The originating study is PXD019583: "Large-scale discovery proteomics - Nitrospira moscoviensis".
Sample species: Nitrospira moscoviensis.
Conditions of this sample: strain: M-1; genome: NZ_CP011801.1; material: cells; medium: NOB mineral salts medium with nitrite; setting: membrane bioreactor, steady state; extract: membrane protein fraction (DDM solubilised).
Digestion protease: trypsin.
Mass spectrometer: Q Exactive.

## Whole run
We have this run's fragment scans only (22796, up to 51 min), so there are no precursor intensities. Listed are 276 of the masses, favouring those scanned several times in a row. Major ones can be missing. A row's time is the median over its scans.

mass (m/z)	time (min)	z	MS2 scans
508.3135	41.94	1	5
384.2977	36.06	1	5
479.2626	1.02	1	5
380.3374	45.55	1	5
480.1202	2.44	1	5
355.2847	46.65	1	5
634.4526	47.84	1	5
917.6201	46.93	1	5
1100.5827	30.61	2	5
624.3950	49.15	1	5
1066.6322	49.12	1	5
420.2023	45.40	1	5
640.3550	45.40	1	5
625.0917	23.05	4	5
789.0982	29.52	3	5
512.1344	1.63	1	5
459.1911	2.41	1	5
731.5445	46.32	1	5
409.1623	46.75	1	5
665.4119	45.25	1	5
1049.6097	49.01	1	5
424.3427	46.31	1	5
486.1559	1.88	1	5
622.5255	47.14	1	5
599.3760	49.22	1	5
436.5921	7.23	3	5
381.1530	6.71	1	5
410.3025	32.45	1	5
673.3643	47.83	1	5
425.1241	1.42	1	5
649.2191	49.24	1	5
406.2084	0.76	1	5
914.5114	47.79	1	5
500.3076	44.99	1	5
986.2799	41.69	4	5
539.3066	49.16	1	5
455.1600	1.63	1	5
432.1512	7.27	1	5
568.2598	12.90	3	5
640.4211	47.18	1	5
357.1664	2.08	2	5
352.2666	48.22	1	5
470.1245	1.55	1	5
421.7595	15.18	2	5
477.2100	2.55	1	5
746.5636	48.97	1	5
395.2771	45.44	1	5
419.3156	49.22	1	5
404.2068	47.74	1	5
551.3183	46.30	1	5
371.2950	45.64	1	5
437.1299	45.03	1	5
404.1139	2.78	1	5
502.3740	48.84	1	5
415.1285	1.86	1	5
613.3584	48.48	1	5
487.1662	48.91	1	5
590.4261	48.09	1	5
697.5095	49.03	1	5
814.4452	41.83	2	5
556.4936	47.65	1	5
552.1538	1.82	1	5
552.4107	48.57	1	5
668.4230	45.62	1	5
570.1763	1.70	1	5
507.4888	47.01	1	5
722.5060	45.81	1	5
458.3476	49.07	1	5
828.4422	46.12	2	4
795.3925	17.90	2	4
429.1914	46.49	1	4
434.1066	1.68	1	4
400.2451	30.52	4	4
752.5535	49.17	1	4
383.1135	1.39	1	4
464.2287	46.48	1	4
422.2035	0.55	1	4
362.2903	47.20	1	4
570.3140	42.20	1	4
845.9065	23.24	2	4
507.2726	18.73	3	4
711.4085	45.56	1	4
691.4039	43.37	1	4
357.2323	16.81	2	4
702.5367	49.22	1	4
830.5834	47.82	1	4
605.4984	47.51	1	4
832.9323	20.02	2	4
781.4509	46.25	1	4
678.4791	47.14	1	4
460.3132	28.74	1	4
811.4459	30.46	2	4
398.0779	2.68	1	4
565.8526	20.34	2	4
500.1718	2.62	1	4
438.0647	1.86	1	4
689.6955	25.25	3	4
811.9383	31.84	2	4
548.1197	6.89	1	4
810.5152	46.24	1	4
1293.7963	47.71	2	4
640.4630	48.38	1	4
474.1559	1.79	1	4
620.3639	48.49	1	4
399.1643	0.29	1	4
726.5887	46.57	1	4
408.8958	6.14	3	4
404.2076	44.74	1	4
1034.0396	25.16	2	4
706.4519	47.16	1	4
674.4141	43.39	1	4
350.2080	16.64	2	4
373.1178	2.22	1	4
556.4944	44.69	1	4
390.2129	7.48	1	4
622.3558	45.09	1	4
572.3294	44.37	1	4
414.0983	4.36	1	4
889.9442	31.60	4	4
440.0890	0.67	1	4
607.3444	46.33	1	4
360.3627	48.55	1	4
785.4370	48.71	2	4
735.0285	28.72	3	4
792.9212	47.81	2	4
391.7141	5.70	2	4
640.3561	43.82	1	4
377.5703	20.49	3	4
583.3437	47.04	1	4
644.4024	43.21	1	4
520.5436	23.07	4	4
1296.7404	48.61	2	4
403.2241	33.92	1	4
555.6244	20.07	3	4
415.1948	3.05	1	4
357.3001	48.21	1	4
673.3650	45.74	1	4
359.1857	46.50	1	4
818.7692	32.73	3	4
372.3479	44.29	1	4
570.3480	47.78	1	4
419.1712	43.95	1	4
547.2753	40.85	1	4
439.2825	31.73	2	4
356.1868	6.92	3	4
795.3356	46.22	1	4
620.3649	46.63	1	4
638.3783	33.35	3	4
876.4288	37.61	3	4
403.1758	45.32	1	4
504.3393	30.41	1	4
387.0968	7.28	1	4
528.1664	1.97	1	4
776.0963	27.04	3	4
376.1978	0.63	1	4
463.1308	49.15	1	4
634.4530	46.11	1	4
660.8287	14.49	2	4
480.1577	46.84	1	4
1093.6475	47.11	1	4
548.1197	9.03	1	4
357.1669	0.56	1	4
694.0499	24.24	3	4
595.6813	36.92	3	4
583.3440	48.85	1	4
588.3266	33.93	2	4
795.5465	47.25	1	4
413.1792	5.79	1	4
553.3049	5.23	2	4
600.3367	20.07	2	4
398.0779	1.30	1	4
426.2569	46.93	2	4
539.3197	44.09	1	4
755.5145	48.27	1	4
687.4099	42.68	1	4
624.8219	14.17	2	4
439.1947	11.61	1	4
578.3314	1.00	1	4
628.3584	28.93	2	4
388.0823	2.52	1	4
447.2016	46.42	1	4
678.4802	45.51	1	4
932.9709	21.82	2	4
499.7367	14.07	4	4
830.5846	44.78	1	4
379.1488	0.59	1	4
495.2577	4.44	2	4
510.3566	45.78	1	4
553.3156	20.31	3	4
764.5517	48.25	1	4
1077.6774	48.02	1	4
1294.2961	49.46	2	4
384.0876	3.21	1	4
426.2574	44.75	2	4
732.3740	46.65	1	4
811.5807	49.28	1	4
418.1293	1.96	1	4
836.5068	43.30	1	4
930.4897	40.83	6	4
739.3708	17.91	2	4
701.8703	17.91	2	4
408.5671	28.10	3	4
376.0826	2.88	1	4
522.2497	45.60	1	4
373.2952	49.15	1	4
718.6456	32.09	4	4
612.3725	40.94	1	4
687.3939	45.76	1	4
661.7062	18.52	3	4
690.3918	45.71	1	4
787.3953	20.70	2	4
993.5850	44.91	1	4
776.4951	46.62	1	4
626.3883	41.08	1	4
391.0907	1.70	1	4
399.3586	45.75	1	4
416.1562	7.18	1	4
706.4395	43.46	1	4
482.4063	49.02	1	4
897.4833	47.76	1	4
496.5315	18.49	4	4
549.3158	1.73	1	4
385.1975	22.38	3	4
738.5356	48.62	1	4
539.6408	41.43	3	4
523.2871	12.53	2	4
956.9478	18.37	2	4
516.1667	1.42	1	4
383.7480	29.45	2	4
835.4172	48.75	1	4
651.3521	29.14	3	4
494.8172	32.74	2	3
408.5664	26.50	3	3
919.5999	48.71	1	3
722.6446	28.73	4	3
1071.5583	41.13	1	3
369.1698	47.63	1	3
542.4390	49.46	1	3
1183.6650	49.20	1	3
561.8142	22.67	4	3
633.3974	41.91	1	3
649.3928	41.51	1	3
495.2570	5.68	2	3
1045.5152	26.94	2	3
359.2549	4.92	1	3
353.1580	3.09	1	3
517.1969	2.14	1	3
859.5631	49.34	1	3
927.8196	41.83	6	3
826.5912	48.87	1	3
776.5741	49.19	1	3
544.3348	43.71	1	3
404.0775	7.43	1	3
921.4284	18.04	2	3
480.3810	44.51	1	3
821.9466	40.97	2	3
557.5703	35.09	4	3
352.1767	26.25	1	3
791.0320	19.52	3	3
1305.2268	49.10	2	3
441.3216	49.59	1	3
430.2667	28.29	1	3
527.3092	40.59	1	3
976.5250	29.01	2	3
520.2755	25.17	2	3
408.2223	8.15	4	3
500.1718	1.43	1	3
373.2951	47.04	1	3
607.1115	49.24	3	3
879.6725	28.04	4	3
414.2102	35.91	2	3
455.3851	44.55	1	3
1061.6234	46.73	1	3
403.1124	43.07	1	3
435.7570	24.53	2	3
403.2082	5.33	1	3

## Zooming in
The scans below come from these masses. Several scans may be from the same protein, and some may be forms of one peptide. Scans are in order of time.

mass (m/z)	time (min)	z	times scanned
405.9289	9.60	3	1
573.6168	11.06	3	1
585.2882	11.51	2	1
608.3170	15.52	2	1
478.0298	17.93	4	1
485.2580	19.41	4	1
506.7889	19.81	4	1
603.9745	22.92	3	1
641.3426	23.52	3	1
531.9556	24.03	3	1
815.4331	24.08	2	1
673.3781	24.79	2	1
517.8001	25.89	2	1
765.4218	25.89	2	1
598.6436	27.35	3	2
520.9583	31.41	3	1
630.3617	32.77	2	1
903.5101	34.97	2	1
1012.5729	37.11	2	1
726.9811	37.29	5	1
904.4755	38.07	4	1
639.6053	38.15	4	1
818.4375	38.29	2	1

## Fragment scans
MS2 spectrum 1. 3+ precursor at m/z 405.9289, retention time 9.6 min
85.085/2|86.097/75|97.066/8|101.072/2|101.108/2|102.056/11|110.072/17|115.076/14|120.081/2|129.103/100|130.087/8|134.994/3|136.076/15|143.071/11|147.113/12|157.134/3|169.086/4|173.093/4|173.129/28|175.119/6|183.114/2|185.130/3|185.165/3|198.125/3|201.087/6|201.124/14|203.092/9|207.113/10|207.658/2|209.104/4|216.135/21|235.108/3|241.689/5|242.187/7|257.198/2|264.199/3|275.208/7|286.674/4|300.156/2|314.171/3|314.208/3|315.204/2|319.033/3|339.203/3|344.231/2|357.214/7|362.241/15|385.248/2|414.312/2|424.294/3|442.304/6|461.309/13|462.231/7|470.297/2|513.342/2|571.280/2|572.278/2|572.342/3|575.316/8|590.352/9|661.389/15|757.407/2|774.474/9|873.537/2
Proposed peptide: IKTVIAEVSKK
Confidence in the match: 99%
From: Large ribosomal subunit protein uL29 (rpmC, A0A0K2GAK8)
Explained peaks: 86.097 is Imm-L/I; 101.108 is Imm-K; 102.056 is Imm-E; 129.103 is y1-H2O; 130.087 is y1-NH3; 147.113 is y1; 242.187 is b2; 257.198 is y2-H2O; 275.208 is y2; 286.674 is y5-H2O++; 300.156 is internal AEV; 314.171 is internal IAE; 314.208 is internal TVI; 315.204 is internal VSK; 344.231 is y3-H2O; 362.241 is y3; 385.248 is internal TVIA; 414.312 is a4; 424.294 is b4-H2O; 442.304 is b4; 461.309 is y4; 572.342 is y5-H2O; 590.352 is y5; 661.389 is y6; 774.474 is y7; 873.537 is y8

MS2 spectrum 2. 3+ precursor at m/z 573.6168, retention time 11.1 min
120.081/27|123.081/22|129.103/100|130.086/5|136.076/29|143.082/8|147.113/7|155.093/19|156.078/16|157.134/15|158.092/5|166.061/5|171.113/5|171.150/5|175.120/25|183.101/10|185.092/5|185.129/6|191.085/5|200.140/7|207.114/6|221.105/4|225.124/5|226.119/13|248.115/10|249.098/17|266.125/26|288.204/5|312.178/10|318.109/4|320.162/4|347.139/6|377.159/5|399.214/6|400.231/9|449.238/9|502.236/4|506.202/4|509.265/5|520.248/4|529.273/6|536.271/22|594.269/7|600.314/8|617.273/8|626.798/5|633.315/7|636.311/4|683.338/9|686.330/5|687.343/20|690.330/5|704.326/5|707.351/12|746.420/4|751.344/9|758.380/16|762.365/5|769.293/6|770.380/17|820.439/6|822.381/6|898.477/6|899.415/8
Proposed peptide: LAQHQELESFSHRH
Confidence in the match: 99%
From: Zinc transporter ZitB (zitB, A0A0K2GFU5)
Explained peaks: 120.081 is Imm-F; 156.078 is y1; 157.134 is a2; 185.129 is b2; 225.124 is y3++; 312.178 is y2; 449.238 is y3; 536.271 is y4; 626.798 is b11-H2O++; 683.338 is y5; 690.330 is b6-NH3; 707.351 is b6; 770.380 is y6; 820.439 is b7; 899.415 is y7

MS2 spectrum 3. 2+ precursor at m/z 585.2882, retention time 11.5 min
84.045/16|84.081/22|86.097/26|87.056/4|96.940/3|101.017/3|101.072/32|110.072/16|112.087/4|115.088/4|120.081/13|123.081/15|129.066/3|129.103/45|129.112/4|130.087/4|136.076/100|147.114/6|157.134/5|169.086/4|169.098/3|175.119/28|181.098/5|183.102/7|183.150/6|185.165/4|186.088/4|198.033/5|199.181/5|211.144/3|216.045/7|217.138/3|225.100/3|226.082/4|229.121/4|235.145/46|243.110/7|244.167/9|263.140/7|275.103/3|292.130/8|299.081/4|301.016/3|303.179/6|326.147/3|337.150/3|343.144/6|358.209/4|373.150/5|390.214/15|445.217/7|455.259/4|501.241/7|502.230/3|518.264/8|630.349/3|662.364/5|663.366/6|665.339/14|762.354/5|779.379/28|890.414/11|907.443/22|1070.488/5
Proposed peptide: VYQNFQSQR
Confidence in the match: 99%
From: Protein HflC (hflC, A0A0K2GHW4)
Explained peaks: 84.045 is Imm-Q-NH3; 87.056 is Imm-N; 101.072 is Imm-Q; 112.087 is Imm-R-NH3; 120.081 is Imm-F; 136.076 is Imm-Y; 175.119 is y1; 235.145 is a2; 243.110 is internal QN; 263.140 is b2; 292.130 is internal YQ; 303.179 is y2; 390.214 is y3; 445.217 is y7-H2O++; 501.241 is y4-NH3; 518.264 is y4; 665.339 is y5; 762.354 is b6-H2O; 779.379 is y6; 890.414 is y7-NH3; 907.443 is y7; 1070.488 is y8

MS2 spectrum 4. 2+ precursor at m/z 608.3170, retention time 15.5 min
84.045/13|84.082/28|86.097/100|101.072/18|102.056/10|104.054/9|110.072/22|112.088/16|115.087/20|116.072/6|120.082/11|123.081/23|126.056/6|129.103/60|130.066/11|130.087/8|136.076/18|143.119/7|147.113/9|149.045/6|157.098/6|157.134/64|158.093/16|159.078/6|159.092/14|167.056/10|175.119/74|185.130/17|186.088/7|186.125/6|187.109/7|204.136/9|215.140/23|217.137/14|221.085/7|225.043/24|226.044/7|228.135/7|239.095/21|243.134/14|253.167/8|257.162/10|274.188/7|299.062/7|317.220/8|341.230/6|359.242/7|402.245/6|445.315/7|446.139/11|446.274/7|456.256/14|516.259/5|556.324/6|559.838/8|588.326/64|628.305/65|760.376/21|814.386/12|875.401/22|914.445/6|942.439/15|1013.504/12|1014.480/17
Proposed peptide: ALRDGDWQVR
Confidence in the match: 99%
From: HEAT repeat domain-containing protein (NITMOv2_1179, A0A0K2G9J4)
Explained peaks: 84.045 is Imm-Q-NH3; 86.097 is Imm-L/I; 101.072 is Imm-Q; 112.088 is Imm-R-NH3; 157.134 is a2; 158.093 is y1-NH3; 159.092 is Imm-W; 175.119 is y1; 185.130 is b2; 228.135 is internal QV; 257.162 is y2-NH3; 274.188 is y2; 341.230 is b3; 402.245 is y3; 456.256 is b4; 516.259 is y8++; 588.326 is y4; 628.305 is b6; 760.376 is y6; 814.386 is b7; 875.401 is y7; 914.445 is a8; 942.439 is b8; 1014.480 is y8-NH3

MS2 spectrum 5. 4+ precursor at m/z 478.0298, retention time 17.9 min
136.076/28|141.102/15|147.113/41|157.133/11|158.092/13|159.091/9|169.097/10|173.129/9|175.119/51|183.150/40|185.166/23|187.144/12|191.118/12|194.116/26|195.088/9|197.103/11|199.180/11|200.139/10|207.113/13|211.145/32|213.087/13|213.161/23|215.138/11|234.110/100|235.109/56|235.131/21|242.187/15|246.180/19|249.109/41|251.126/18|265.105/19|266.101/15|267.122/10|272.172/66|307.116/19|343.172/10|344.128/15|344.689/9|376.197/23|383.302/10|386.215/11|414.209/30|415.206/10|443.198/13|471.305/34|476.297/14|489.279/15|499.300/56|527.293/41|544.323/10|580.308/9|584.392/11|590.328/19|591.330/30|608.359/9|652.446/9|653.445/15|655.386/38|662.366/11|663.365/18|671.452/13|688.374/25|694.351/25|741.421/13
Proposed peptide: GREAIKPLLKDPDMVVK
Confidence in the match: 99%
From: HEAT repeat domain-containing protein (NITMOv2_1179, A0A0K2G9J4)
Explained peaks: 147.113 is y1; 173.129 is y3++; 197.103 is b2-NH3; 246.180 is y2; 343.172 is b3; 344.128 is internal PDM; 344.689 is y6++; 386.215 is a4; 414.209 is b4; 443.198 is internal PDMV; 476.297 is y4; 499.300 is y13+++; 527.293 is b5; 655.386 is b6; 688.374 is y6

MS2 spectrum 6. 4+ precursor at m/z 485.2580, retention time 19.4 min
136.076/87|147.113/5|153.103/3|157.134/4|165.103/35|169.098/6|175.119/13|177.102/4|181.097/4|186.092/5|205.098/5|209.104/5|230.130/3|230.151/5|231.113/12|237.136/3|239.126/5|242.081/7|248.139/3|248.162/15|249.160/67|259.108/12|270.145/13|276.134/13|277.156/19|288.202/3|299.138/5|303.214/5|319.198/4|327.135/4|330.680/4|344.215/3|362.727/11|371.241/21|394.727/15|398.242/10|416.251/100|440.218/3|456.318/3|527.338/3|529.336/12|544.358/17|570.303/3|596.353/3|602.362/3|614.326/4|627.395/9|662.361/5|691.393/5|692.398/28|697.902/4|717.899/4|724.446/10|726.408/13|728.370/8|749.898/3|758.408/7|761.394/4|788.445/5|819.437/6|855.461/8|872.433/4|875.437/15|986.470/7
Proposed peptide: FQFGTGRLENPM(+15.99)QIRK
Confidence in the match: 90%
From: Large ribosomal subunit protein uL29 (rpmC, A0A0K2GAK8)
Explained peaks: 147.113 is y1; 248.139 is a2; 259.108 is b2-NH3; 276.134 is b2; 303.214 is y2; 362.727 is y6-CH4SO++; 394.727 is y6++; 544.358 is y4; 627.395 is y5-CH4SO; 691.393 is y5; 724.446 is y6-CH4SO; 726.408 is y13-CH4SO++; 749.898 is y13-NH3++; 758.408 is y13++; 788.445 is y6

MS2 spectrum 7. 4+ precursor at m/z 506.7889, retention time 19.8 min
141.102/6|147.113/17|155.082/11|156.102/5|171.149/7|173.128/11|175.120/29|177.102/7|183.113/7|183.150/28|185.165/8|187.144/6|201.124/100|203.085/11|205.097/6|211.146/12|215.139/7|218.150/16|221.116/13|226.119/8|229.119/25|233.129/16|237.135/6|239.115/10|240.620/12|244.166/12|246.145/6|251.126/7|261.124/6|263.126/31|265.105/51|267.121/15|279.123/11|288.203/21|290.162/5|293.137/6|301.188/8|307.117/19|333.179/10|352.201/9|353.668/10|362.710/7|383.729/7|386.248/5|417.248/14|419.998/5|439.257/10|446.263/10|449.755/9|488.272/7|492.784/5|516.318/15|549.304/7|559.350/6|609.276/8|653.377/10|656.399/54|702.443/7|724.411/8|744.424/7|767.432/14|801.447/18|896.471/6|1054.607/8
Proposed peptide: EVAIEALGQVGSPAVETLLK
Confidence in the match: 60%
From: HEAT repeat domain-containing protein (NITMOv2_1179, A0A0K2G9J4), if the peptide is right
Explained peaks: 147.113 is y1; 187.144 is y3++; 201.124 is a2; 229.119 is b2; 702.443 is y6

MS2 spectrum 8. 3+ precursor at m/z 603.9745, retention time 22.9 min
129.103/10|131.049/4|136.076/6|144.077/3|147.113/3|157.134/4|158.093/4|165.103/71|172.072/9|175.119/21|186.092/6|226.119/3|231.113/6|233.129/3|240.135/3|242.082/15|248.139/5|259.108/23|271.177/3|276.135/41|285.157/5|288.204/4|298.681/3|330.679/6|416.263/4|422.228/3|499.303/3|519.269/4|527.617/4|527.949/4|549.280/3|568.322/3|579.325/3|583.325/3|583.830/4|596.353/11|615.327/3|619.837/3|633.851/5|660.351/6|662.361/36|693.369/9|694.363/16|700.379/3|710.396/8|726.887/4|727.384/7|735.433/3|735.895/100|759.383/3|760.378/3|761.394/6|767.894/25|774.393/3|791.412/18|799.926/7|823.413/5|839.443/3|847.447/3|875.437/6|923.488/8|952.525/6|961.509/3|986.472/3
Against scan 6, the neutral mass is about 128.10 Da lighter. The peaks in common include scan 6's b2. Moved by the same mass, divided by the ion's charge: that scan's y2 to 175.119 (y1 here), y4 to 416.263 (y3 here), y6 to 660.351 (y5 here), y6++ to 330.679 (y5++ here), y13++ to 694.363 (y12++ here).
Proposed peptide: FQFGTGRLENPM(+15.99)QIR
Confidence in the match: 99%
From: Large ribosomal subunit protein uL29 (rpmC, A0A0K2GAK8)
Explained peaks: 158.093 is y1-NH3; 175.119 is y1; 248.139 is a2; 259.108 is b2-NH3; 271.177 is y2-NH3; 276.135 is b2; 288.204 is y2; 298.681 is y5-CH4SO++; 330.679 is y5++; 416.263 is y3; 499.303 is y4-CH4SO; 583.325 is y10-CH4SO++; 583.830 is y10-CH4SO++ iso1; 596.353 is y5-CH4SO; 615.327 is y10++; 660.351 is y5; 662.361 is y12-CH4SO++; 694.363 is y12++; 710.396 is y6-CH4SO; 735.895 is y13-CH4SO++; 759.383 is y13-NH3++; 767.894 is y13++; 774.393 is y6; 823.413 is y14-NH3++; 839.443 is y7-CH4SO; 952.525 is y8-CH4SO

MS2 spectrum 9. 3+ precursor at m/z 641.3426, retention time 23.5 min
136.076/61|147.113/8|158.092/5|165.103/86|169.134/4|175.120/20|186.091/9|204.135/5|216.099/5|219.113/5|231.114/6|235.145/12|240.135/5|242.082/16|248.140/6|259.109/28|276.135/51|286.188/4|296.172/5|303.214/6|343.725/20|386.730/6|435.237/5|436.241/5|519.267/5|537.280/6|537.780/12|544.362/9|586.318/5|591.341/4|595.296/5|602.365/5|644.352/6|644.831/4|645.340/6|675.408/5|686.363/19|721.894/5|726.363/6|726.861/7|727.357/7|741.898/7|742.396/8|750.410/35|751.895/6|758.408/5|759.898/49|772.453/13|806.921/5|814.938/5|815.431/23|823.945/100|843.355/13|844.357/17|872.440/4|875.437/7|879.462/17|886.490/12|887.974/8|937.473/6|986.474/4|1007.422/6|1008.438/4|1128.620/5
Against scan 6, this peptide measures about 16.00 Da lighter. The peaks in common include that scan's b2, y1, y2 and y4. Shifted by that mass, divided by the ion's charge: scan 6's y6 to 772.453, y6++ to 386.730, y13++ to 750.410.
Proposed peptide: FQFGTGRLENPMQIRK
Confidence in the match: 99%
From: Large ribosomal subunit protein uL29 (rpmC, A0A0K2GAK8)
Explained peaks: 147.113 is y1; 216.099 is internal GTG; 248.140 is a2; 259.109 is b2-NH3; 276.135 is b2; 286.188 is y2-NH3; 303.214 is y2; 386.730 is y6++; 435.237 is y7-NH3++; 544.362 is y4; 721.894 is y12++; 741.898 is y13-NH3++; 742.396 is y13-NH3++ iso1; 750.410 is y13++; 772.453 is y6; 814.938 is y14-H2O++; 815.431 is y14-NH3++; 823.945 is y14++; 886.490 is y7; 887.974 is y15++; 1128.620 is y9

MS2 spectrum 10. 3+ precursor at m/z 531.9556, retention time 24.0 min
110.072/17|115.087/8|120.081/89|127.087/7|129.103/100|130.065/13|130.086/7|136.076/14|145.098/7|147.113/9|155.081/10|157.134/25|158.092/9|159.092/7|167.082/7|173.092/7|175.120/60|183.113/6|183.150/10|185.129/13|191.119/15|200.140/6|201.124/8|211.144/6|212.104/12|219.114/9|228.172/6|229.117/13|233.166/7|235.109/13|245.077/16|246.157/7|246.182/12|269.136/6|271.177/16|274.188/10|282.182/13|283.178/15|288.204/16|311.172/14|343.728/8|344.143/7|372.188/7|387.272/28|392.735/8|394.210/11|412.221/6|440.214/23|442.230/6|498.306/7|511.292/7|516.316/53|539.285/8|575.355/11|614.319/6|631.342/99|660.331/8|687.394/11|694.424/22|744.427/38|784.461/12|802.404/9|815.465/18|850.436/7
Proposed peptide: FAKETTTALDEVLR
Confidence in the match: 99%
From: DNA-directed RNA polymerase subunit omega (rpoZ, A0A0K2GC18)
Explained peaks: 120.081 is Imm-F; 145.098 is internal TA-CO; 155.081 is internal TA-H2O; 157.134 is internal AL-CO; 158.092 is y1-NH3; 173.092 is internal TA; 175.120 is y1; 185.129 is internal AL; 191.119 is a2; 200.140 is internal AK; 201.124 is internal LD-CO; 219.114 is b2; 229.117 is internal LD; 245.077 is internal DE; 271.177 is y2-NH3; 288.204 is y2; 344.143 is internal DEV; 387.272 is y3; 498.306 is y4-H2O; 516.316 is y4; 614.319 is y5-NH3; 631.342 is y5; 660.331 is b6-H2O; 744.427 is y6; 815.465 is y7; 850.436 is b8

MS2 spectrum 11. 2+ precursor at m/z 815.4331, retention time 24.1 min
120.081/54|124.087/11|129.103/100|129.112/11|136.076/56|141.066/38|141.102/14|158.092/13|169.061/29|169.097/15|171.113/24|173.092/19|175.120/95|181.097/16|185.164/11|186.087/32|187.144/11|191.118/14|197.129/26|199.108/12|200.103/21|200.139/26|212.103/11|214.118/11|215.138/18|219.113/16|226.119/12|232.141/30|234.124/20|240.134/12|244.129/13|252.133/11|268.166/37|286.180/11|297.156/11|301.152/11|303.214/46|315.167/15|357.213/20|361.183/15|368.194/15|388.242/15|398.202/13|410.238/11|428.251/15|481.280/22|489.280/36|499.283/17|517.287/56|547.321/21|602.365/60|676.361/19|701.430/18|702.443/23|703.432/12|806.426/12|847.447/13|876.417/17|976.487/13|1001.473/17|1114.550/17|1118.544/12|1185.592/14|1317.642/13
Proposed peptide: LTAAAALESIGDERGR
Confidence in the match: 99%
From: HEAT repeat domain-containing protein (NITMOv2_1179, A0A0K2G9J4)
Explained peaks: 158.092 is y1-NH3; 175.120 is y1; 187.144 is a2; 197.129 is b2-H2O; 214.118 is internal AAA; 215.138 is b2; 226.119 is internal TAA-H2O; 232.141 is y2; 244.129 is internal TAA; 268.166 is b3-H2O; 286.180 is b3; 315.167 is internal TAAA; 357.213 is b4; 388.242 is y3; 410.238 is b5-H2O; 428.251 is b5; 481.280 is b6-H2O; 499.283 is b6; 517.287 is y4; 806.426 is prec-H2O++; 1001.473 is y9-NH3; 1114.550 is y10-NH3; 1185.592 is y11-NH3

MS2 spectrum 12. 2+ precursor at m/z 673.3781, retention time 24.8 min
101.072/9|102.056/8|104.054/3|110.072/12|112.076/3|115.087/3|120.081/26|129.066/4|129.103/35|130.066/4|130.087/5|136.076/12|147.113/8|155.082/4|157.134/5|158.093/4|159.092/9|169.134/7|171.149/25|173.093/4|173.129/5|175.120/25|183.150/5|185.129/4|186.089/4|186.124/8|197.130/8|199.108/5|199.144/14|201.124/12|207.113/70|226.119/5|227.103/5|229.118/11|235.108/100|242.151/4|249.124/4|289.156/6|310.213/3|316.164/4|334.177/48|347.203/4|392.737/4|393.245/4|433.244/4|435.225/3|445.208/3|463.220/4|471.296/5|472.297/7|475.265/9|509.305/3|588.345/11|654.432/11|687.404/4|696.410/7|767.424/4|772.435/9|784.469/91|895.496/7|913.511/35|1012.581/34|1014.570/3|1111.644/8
Proposed peptide: SFVVEPVIQATR
Confidence in the match: 99%
From: Uncharacterized protein (NITMOv2_0074, A0A0K2G6C3)
Explained peaks: 101.072 is Imm-Q; 102.056 is Imm-E; 120.081 is Imm-F; 155.082 is internal AT-H2O; 158.093 is y1-NH3; 169.134 is internal PV-CO; 171.149 is internal VV-CO; 173.093 is internal AT; 175.120 is y1; 197.130 is internal PV; 199.108 is internal EP-CO; 199.144 is internal VV; 201.124 is internal VE-CO; 207.113 is a2; 227.103 is internal EP; 229.118 is internal VE; 235.108 is b2; 242.151 is internal IQ; 310.213 is internal PVI; 316.164 is b3-H2O; 334.177 is b3; 347.203 is y3; 392.737 is y7++; 433.244 is b4; 475.265 is y4; 509.305 is internal PVIQA; 588.345 is y5; 784.469 is y7; 895.496 is y8-H2O; 913.511 is y8; 1012.581 is y9; 1111.644 is y10

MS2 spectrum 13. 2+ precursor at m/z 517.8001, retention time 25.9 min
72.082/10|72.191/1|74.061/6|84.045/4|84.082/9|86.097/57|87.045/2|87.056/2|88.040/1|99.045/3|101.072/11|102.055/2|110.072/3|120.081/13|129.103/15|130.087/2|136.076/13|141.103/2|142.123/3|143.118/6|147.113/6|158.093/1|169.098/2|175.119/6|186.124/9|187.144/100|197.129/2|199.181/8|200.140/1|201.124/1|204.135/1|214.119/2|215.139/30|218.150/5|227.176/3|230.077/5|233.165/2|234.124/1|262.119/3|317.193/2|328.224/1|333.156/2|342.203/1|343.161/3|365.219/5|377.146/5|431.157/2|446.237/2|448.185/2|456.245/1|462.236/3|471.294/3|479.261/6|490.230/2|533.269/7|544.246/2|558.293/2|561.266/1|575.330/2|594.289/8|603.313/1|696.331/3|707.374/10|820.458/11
Proposed peptide: TLLLDNFAK
Confidence in the match: 99%
From: Protein HflC (hflC, A0A0K2GHW4)
Explained peaks: 74.061 is a1; 84.082 is Imm-K-NH3; 86.097 is Imm-L/I; 87.056 is Imm-N; 88.040 is Imm-D; 120.081 is Imm-F; 129.103 is y1-H2O; 130.087 is y1-NH3; 147.113 is y1; 187.144 is a2; 197.129 is b2-H2O; 199.181 is internal LL-CO; 200.140 is y2-H2O; 201.124 is y2-NH3; 215.139 is b2; 218.150 is y2; 227.176 is internal LL; 230.077 is internal DN; 234.124 is internal NF-CO; 262.119 is internal NF; 328.224 is b3; 333.156 is internal NFA; 342.203 is internal LLD; 343.161 is internal LDN; 365.219 is y3; 377.146 is internal DNF; 448.185 is internal DNFA; 456.245 is internal LLDN; 462.236 is y4-NH3; 479.261 is y4; 490.230 is internal LDNF; 594.289 is y5; 707.374 is y6; 820.458 is y7

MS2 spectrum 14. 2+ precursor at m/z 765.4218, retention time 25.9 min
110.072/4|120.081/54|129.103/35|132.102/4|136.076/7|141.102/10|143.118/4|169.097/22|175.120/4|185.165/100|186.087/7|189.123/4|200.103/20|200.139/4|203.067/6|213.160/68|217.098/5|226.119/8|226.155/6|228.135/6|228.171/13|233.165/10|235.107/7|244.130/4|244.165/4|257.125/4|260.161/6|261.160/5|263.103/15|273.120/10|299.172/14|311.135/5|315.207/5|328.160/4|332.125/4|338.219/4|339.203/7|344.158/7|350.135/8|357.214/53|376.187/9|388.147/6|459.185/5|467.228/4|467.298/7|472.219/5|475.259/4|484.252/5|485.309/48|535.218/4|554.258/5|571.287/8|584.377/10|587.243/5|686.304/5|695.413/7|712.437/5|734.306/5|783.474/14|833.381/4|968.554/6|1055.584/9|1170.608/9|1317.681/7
Proposed peptide: no confident match

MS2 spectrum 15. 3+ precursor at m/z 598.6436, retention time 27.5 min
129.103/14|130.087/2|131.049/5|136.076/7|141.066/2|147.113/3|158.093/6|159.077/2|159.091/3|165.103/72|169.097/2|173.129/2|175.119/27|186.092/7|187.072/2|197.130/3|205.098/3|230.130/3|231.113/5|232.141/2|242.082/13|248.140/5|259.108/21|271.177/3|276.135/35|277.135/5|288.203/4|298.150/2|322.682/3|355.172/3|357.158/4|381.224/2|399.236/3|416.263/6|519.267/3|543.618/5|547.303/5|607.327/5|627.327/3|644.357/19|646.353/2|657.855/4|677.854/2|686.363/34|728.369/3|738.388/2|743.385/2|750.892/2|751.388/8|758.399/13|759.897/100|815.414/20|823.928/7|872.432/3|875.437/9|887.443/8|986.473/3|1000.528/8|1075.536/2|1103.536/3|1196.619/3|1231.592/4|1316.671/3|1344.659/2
Compared with scan 8, this peptide measures about 15.99 Da lighter. The peaks in common include scan 8's b2, y1, y2 and y3. Moved by the same mass, divided by the ion's charge: that scan's y5 to 644.357, y5++ to 322.682, y6 to 758.399, y10++ to 607.327, y12++ to 686.363.
Proposed peptide: FQFGTGRLENPMQIR
Confidence in the match: 99%
From: Large ribosomal subunit protein uL29 (rpmC, A0A0K2GAK8)
Explained peaks: 141.066 is internal GT-H2O; 158.093 is y1-NH3; 159.077 is internal GT; 175.119 is y1; 205.098 is internal FG; 248.140 is a2; 259.108 is b2-NH3; 271.177 is y2-NH3; 276.135 is b2; 288.203 is y2; 322.682 is y5++; 357.158 is internal PMQ; 399.236 is y3-NH3; 416.263 is y3; 547.303 is y4; 607.327 is y10++; 627.327 is y5-NH3; 644.357 is y5; 657.855 is y11++; 677.854 is y12-NH3++; 686.363 is y12++; 750.892 is y13-H2O++; 751.388 is y13-NH3++; 758.399 is y6; 759.897 is y13++; 815.414 is y14-NH3++; 823.928 is y14++; 887.443 is y7; 1000.528 is y8; 1196.619 is y10-NH3

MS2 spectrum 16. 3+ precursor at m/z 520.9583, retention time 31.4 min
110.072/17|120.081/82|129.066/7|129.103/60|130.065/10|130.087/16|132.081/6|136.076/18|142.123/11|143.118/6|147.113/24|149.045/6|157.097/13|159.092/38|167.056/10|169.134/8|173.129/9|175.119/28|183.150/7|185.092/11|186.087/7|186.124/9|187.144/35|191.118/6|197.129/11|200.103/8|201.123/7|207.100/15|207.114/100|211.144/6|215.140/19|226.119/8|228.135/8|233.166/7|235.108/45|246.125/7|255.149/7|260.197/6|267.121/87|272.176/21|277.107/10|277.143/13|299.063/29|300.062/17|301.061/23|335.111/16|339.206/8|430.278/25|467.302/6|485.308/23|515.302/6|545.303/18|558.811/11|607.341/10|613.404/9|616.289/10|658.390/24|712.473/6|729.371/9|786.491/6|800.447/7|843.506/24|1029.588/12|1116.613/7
Proposed peptide: SFLPSWGKLDAAIR
Confidence in the match: 99%
From: Uncharacterized protein (NITMOv2_0074, A0A0K2G6C3)
Explained peaks: 120.081 is Imm-F; 159.092 is Imm-W; 175.119 is y1; 207.114 is a2; 235.108 is b2; 430.278 is y4; 515.302 is y9++; 545.303 is y5; 558.811 is y10++; 607.341 is y11++; 658.390 is y6; 786.491 is y7; 843.506 is y8; 1029.588 is y9; 1116.613 is y10

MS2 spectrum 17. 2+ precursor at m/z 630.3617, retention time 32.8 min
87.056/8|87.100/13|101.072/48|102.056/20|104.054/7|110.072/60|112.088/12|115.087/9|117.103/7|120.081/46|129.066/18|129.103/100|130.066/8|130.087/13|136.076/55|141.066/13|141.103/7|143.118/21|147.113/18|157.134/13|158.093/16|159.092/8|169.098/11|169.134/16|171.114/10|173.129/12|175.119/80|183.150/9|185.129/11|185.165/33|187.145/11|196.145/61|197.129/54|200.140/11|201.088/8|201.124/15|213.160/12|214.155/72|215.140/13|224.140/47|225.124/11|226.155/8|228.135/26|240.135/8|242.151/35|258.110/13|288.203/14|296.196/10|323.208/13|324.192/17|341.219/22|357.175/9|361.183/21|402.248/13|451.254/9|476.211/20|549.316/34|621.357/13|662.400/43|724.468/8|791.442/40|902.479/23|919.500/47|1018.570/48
Proposed peptide: QLVQELFNLR
Confidence in the match: 99%
From: Large ribosomal subunit protein uL29 (rpmC, A0A0K2GAK8)
Explained peaks: 87.056 is Imm-N; 101.072 is a1; 102.056 is Imm-E; 112.088 is Imm-R-NH3; 120.081 is Imm-F; 158.093 is y1-NH3; 175.119 is y1; 185.165 is internal LV-CO; 200.140 is internal VQ-CO; 213.160 is internal LV; 214.155 is a2; 224.140 is b2-H2O; 225.124 is b2-NH3; 228.135 is internal VQ; 242.151 is b2; 258.110 is internal QE; 288.203 is y2; 323.208 is b3-H2O; 324.192 is b3-NH3; 341.219 is b3; 357.175 is internal VQE; 402.248 is y3; 451.254 is y7-H2O++; 549.316 is y4; 621.357 is prec-H2O++; 662.400 is y5; 791.442 is y6; 902.479 is y7-NH3; 919.500 is y7; 1018.570 is y8

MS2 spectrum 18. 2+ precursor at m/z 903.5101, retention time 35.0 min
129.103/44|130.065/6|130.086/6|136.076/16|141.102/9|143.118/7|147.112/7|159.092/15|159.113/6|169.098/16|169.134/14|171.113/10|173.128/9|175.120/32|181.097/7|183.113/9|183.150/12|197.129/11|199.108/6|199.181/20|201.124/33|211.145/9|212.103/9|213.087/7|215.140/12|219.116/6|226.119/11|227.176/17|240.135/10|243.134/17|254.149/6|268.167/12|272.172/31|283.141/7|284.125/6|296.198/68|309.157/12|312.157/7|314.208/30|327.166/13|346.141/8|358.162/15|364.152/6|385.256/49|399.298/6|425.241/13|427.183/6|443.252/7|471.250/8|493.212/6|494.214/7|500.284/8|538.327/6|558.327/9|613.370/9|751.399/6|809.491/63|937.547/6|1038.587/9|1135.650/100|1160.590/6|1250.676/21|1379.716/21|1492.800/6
Proposed peptide: LSLLEDPTQPVLDIPR
Confidence in the match: 99%
From: Uncharacterized protein (NITMOv2_0074, A0A0K2G6C3)
Explained peaks: 169.134 is internal PV-CO; 171.113 is internal PT-CO; 173.128 is a2; 175.120 is y1; 181.097 is internal PT-H2O; 183.113 is b2-H2O; 183.150 is internal IP-CO; 197.129 is internal PV; 199.108 is internal PT; 199.181 is internal LL-CO; 201.124 is b2; 211.145 is internal IP; 213.087 is internal DP; 215.140 is internal LE-CO; 226.119 is internal QP; 227.176 is internal LL; 243.134 is internal LE; 272.172 is y2; 296.198 is b3-H2O; 309.157 is internal PTQ-H2O; 314.208 is b3; 327.166 is internal PTQ; 358.162 is internal LED; 385.256 is y3; 425.241 is internal PVLD; 443.252 is internal SLLE; 500.284 is y4; 538.327 is b5-H2O; 613.370 is y5; 809.491 is y7; 937.547 is y8; 1038.587 is y9; 1135.650 is y10; 1250.676 is y11; 1379.716 is y12; 1492.800 is y13

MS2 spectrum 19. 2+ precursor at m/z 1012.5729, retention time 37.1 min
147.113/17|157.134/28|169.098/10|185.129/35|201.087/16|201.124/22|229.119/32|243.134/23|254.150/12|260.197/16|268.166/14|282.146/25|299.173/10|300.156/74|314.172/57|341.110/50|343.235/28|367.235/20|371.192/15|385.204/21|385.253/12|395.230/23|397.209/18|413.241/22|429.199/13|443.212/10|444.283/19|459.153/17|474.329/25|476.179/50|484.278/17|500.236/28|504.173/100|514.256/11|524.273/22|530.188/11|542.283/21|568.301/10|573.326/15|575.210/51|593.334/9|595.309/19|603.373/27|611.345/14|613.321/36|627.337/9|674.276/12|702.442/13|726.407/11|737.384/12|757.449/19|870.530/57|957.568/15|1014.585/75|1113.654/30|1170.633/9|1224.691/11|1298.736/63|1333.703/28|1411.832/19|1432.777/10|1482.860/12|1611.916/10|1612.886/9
Proposed peptide: EVAIEALGQVGSPAVETLLK
Confidence in the match: 99%
From: HEAT repeat domain-containing protein (NITMOv2_1179, A0A0K2G9J4)
Explained peaks: 147.113 is y1; 157.134 is internal AI-CO; 169.098 is internal PA; 185.129 is internal AI; 201.087 is internal EA; 201.124 is a2; 229.119 is b2; 243.134 is internal IE; 260.197 is y2; 268.166 is internal PAV; 282.146 is b3-H2O; 299.173 is internal LGQ; 300.156 is b3; 314.172 is internal AIE; 371.192 is internal EALG; 395.230 is b4-H2O; 397.209 is internal PAVE; 413.241 is b4; 474.329 is y4; 524.273 is b5-H2O; 542.283 is b5; 595.309 is b6-H2O; 603.373 is y5; 611.345 is internal PAVETL; 613.321 is b6; 702.442 is y6; 726.407 is b7; 870.530 is y8; 957.568 is y9; 1014.585 is y10; 1113.654 is y11; 1224.691 is y12-NH3; 1298.736 is y13; 1482.860 is y15

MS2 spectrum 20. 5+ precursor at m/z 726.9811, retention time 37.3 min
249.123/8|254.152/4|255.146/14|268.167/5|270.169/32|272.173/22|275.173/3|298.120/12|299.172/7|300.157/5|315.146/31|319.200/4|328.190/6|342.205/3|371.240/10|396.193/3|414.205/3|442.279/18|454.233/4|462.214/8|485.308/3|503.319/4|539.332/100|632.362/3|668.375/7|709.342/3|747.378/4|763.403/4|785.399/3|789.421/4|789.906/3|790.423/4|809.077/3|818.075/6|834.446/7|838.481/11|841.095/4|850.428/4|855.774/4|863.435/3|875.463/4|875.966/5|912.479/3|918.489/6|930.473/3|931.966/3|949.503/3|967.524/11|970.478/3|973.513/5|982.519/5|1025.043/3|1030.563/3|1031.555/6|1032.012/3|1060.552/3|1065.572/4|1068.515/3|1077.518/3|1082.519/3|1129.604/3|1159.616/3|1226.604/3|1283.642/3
Proposed peptide: VLDPLM(+15.99)HQLRNDEFKDDAINALVELGEPAVPR
Confidence in the match: 90%
From: HEAT repeat domain-containing protein (NITMOv2_1179, A0A0K2G9J4)
Explained peaks: 255.146 is y2-NH3; 268.167 is internal PAV; 270.169 is y5++; 272.173 is y2; 299.172 is internal AIN; 300.157 is internal DAI; 328.190 is b3; 342.205 is internal LVE; 371.240 is y3; 442.279 is y4; 539.332 is y5; 668.375 is y6; 818.075 is b21+++; 838.481 is y8; 855.774 is b22+++; 967.524 is y9; 1068.515 is b18-H2O++; 1077.518 is b18++; 1226.604 is b21++
Likely co-fragmented peptide: AASLEAQLAGLQGISGEKETLAMELAATK (4+, m/z 726.14): 319.200 is y3; 503.319 is y5; 632.362 is y6; 763.403 is y7; 834.446 is y8; 912.479 is b10

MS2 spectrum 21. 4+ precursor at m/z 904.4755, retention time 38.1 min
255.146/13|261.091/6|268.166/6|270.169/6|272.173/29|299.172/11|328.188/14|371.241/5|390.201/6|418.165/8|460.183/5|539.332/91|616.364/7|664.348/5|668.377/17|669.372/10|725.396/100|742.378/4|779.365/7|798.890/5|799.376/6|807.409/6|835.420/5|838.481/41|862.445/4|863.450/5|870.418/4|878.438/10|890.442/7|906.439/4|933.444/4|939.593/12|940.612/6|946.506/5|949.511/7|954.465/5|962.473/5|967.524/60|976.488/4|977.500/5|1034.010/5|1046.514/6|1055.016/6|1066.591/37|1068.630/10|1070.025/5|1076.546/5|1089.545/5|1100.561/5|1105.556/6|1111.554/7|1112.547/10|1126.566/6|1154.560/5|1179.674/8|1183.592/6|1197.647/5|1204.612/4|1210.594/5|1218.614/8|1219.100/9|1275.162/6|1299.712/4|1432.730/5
Compared with scan 20, this peptide measures about 16.00 Da lighter. Recurring here: scan 20's b3, y2, y3, y5, y5++, y6, y8 and y9. Shifted by that mass, divided by the ion's charge: that scan's b21++ to 1218.614.
Proposed peptide: VLDPLMHQLRNDEFKDDAINALVELGEPAVPR
Confidence in the match: 90%
From: HEAT repeat domain-containing protein (NITMOv2_1179, A0A0K2G9J4)
Explained peaks: 255.146 is y2-NH3; 268.166 is internal PAV; 270.169 is y5++; 272.173 is y2; 299.172 is internal AIN; 328.188 is b3; 371.241 is y3; 539.332 is y5; 668.377 is y6; 669.372 is b6; 725.396 is y7; 838.481 is y8; 949.511 is y9-H2O; 967.524 is y9; 976.488 is b16++; 1034.010 is b17++; 1066.591 is y10; 1179.674 is y11; 1218.614 is b21++; 1275.162 is b22++; 1299.712 is b11-H2O; 1432.730 is b12

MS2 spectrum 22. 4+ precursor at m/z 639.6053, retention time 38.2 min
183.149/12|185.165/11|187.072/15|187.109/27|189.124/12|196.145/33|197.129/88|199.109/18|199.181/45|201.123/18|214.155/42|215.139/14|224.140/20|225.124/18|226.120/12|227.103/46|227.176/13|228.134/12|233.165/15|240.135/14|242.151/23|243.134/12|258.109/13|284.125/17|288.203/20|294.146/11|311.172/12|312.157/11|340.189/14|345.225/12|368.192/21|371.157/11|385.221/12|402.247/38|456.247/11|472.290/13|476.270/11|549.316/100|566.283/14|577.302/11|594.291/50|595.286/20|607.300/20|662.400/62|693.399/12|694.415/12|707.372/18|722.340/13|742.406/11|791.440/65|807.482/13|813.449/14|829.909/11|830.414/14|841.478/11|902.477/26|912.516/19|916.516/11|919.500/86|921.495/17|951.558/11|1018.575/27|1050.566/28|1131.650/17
Compared with scan 17, the neutral mass is about 1295.68 Da heavier. The peaks in common include scan 17's b2, y2, y3, y4, y5, y6, y7 and y8.
Proposed peptide: QLSGPELADKEKQLVQELFNLR
Confidence in the match: 90%
From: Large ribosomal subunit protein uL29 (rpmC, A0A0K2GAK8)
Explained peaks: 187.072 is internal AD; 199.109 is internal PE-CO; 201.123 is internal LS; 214.155 is a2; 215.139 is internal EL-CO; 224.140 is b2-H2O; 225.124 is b2-NH3; 227.103 is internal PE; 228.134 is internal VQ; 242.151 is b2; 243.134 is internal EL; 258.109 is internal QE; 284.125 is internal GPE; 288.203 is y2; 311.172 is b3-H2O; 312.157 is b3-NH3; 340.189 is internal PEL; 368.192 is b4-H2O; 371.157 is internal SGPE; 385.221 is y3-NH3; 402.247 is y3; 549.316 is y4; 594.291 is b6-H2O; 662.400 is y5; 694.415 is y11++; 707.372 is b7-H2O; 791.440 is y6; 902.477 is y7-NH3; 919.500 is y7; 1018.575 is y8; 1131.650 is y9

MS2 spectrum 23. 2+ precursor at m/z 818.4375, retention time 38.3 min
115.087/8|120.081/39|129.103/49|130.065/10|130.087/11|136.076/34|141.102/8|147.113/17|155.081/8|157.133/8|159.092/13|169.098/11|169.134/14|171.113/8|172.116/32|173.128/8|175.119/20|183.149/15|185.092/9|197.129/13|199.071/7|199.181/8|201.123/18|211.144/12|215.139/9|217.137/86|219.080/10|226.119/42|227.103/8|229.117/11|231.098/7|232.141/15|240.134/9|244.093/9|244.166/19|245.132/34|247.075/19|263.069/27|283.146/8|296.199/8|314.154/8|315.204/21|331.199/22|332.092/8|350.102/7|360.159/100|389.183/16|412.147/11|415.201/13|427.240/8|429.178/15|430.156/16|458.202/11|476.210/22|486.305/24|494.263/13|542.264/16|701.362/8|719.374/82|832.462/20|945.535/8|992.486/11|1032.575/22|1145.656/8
Proposed peptide: MIDMLSLLPQYSPK
Confidence in the match: 90%
From: DNA-directed RNA polymerase subunit omega (rpoZ, A0A0K2GC18)
Explained peaks: 129.103 is y1-H2O; 130.087 is y1-NH3; 136.076 is Imm-Y; 147.113 is y1; 173.128 is internal LS-CO; 183.149 is internal LP-CO; 185.092 is internal SP; 201.123 is internal LS; 211.144 is internal LP; 217.137 is a2; 219.080 is internal DM-CO; 226.119 is internal PQ; 229.117 is internal ID; 244.166 is y2; 245.132 is b2; 247.075 is internal DM; 331.199 is y3; 360.159 is b3; 389.183 is internal PQY; 494.263 is y4; 701.362 is y6-H2O; 719.374 is y6; 832.462 is y7; 945.535 is y8; 1032.575 is y9; 1145.656 is y10

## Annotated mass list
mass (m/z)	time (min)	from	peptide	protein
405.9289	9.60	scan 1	IKTVIAEVSKK	rpmC
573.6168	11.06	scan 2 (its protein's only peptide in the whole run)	LAQHQELESFSHRH	zitB (rests on one peptide)
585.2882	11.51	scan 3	VYQNFQSQR	hflC
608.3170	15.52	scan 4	ALRDGDWQVR	HEAT repeat domain-containing protein (A0A0K2G9J4)
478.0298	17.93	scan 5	GREAIKPLLKDPDMVVK	HEAT repeat domain-containing protein (A0A0K2G9J4)
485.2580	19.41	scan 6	FQFGTGRLENPM(+15.99)QIRK	rpmC
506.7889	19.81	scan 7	EVAIEALGQVGSPAVETLLK (uncertain)	HEAT repeat domain-containing protein (A0A0K2G9J4), if the peptide is right
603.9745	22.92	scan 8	FQFGTGRLENPM(+15.99)QIR	rpmC
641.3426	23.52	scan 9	FQFGTGRLENPMQIRK	rpmC
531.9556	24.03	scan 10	FAKETTTALDEVLR	rpoZ
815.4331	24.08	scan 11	LTAAAALESIGDERGR	HEAT repeat domain-containing protein (A0A0K2G9J4)
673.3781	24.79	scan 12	SFVVEPVIQATR	Uncharacterized protein (A0A0K2G6C3)
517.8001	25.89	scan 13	TLLLDNFAK	hflC
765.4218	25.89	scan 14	unknown	-
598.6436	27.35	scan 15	FQFGTGRLENPMQIR	rpmC
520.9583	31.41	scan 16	SFLPSWGKLDAAIR	Uncharacterized protein (A0A0K2G6C3)
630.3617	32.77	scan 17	QLVQELFNLR	rpmC
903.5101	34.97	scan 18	LSLLEDPTQPVLDIPR	Uncharacterized protein (A0A0K2G6C3)
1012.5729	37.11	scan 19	EVAIEALGQVGSPAVETLLK	HEAT repeat domain-containing protein (A0A0K2G9J4)
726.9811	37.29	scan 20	VLDPLM(+15.99)HQLRNDEFKDDAINALVELGEPAVPR	HEAT repeat domain-containing protein (A0A0K2G9J4)
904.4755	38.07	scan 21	VLDPLMHQLRNDEFKDDAINALVELGEPAVPR	HEAT repeat domain-containing protein (A0A0K2G9J4)
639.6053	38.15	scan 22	QLSGPELADKEKQLVQELFNLR	rpmC
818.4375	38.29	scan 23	MIDMLSLLPQYSPK	rpoZ

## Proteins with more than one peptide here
- Scans 1, 6, 8, 9, 15, 17 and 22: 5 peptides of Large ribosomal subunit protein uL29 (rpmC, A0A0K2GAK8). These scans cover residues 10-47 and 55-65 of its 72 residues.
- Scans 3 and 13: 2 peptides of Protein HflC (hflC, A0A0K2GHW4). These scans cover residues 85-93 and 102-110 of its 286 residues.
- Scans 4, 5, 11, 19, 20 and 21: 5 peptides of HEAT repeat domain-containing protein (NITMOv2_1179, A0A0K2G9J4). These scans cover residues 94-123, 146-177 and 222-252 of its 274 residues. Scan 7 may belong here too.
- Scans 10 and 23: 2 peptides of DNA-directed RNA polymerase subunit omega (rpoZ, A0A0K2GC18). These scans cover residues 1-14 and 45-58 of its 121 residues.
- Scans 12, 16 and 18: 3 peptides of Uncharacterized protein (NITMOv2_0074, A0A0K2G6C3). These scans cover residues 58-73 and 77-102 of its 340 residues.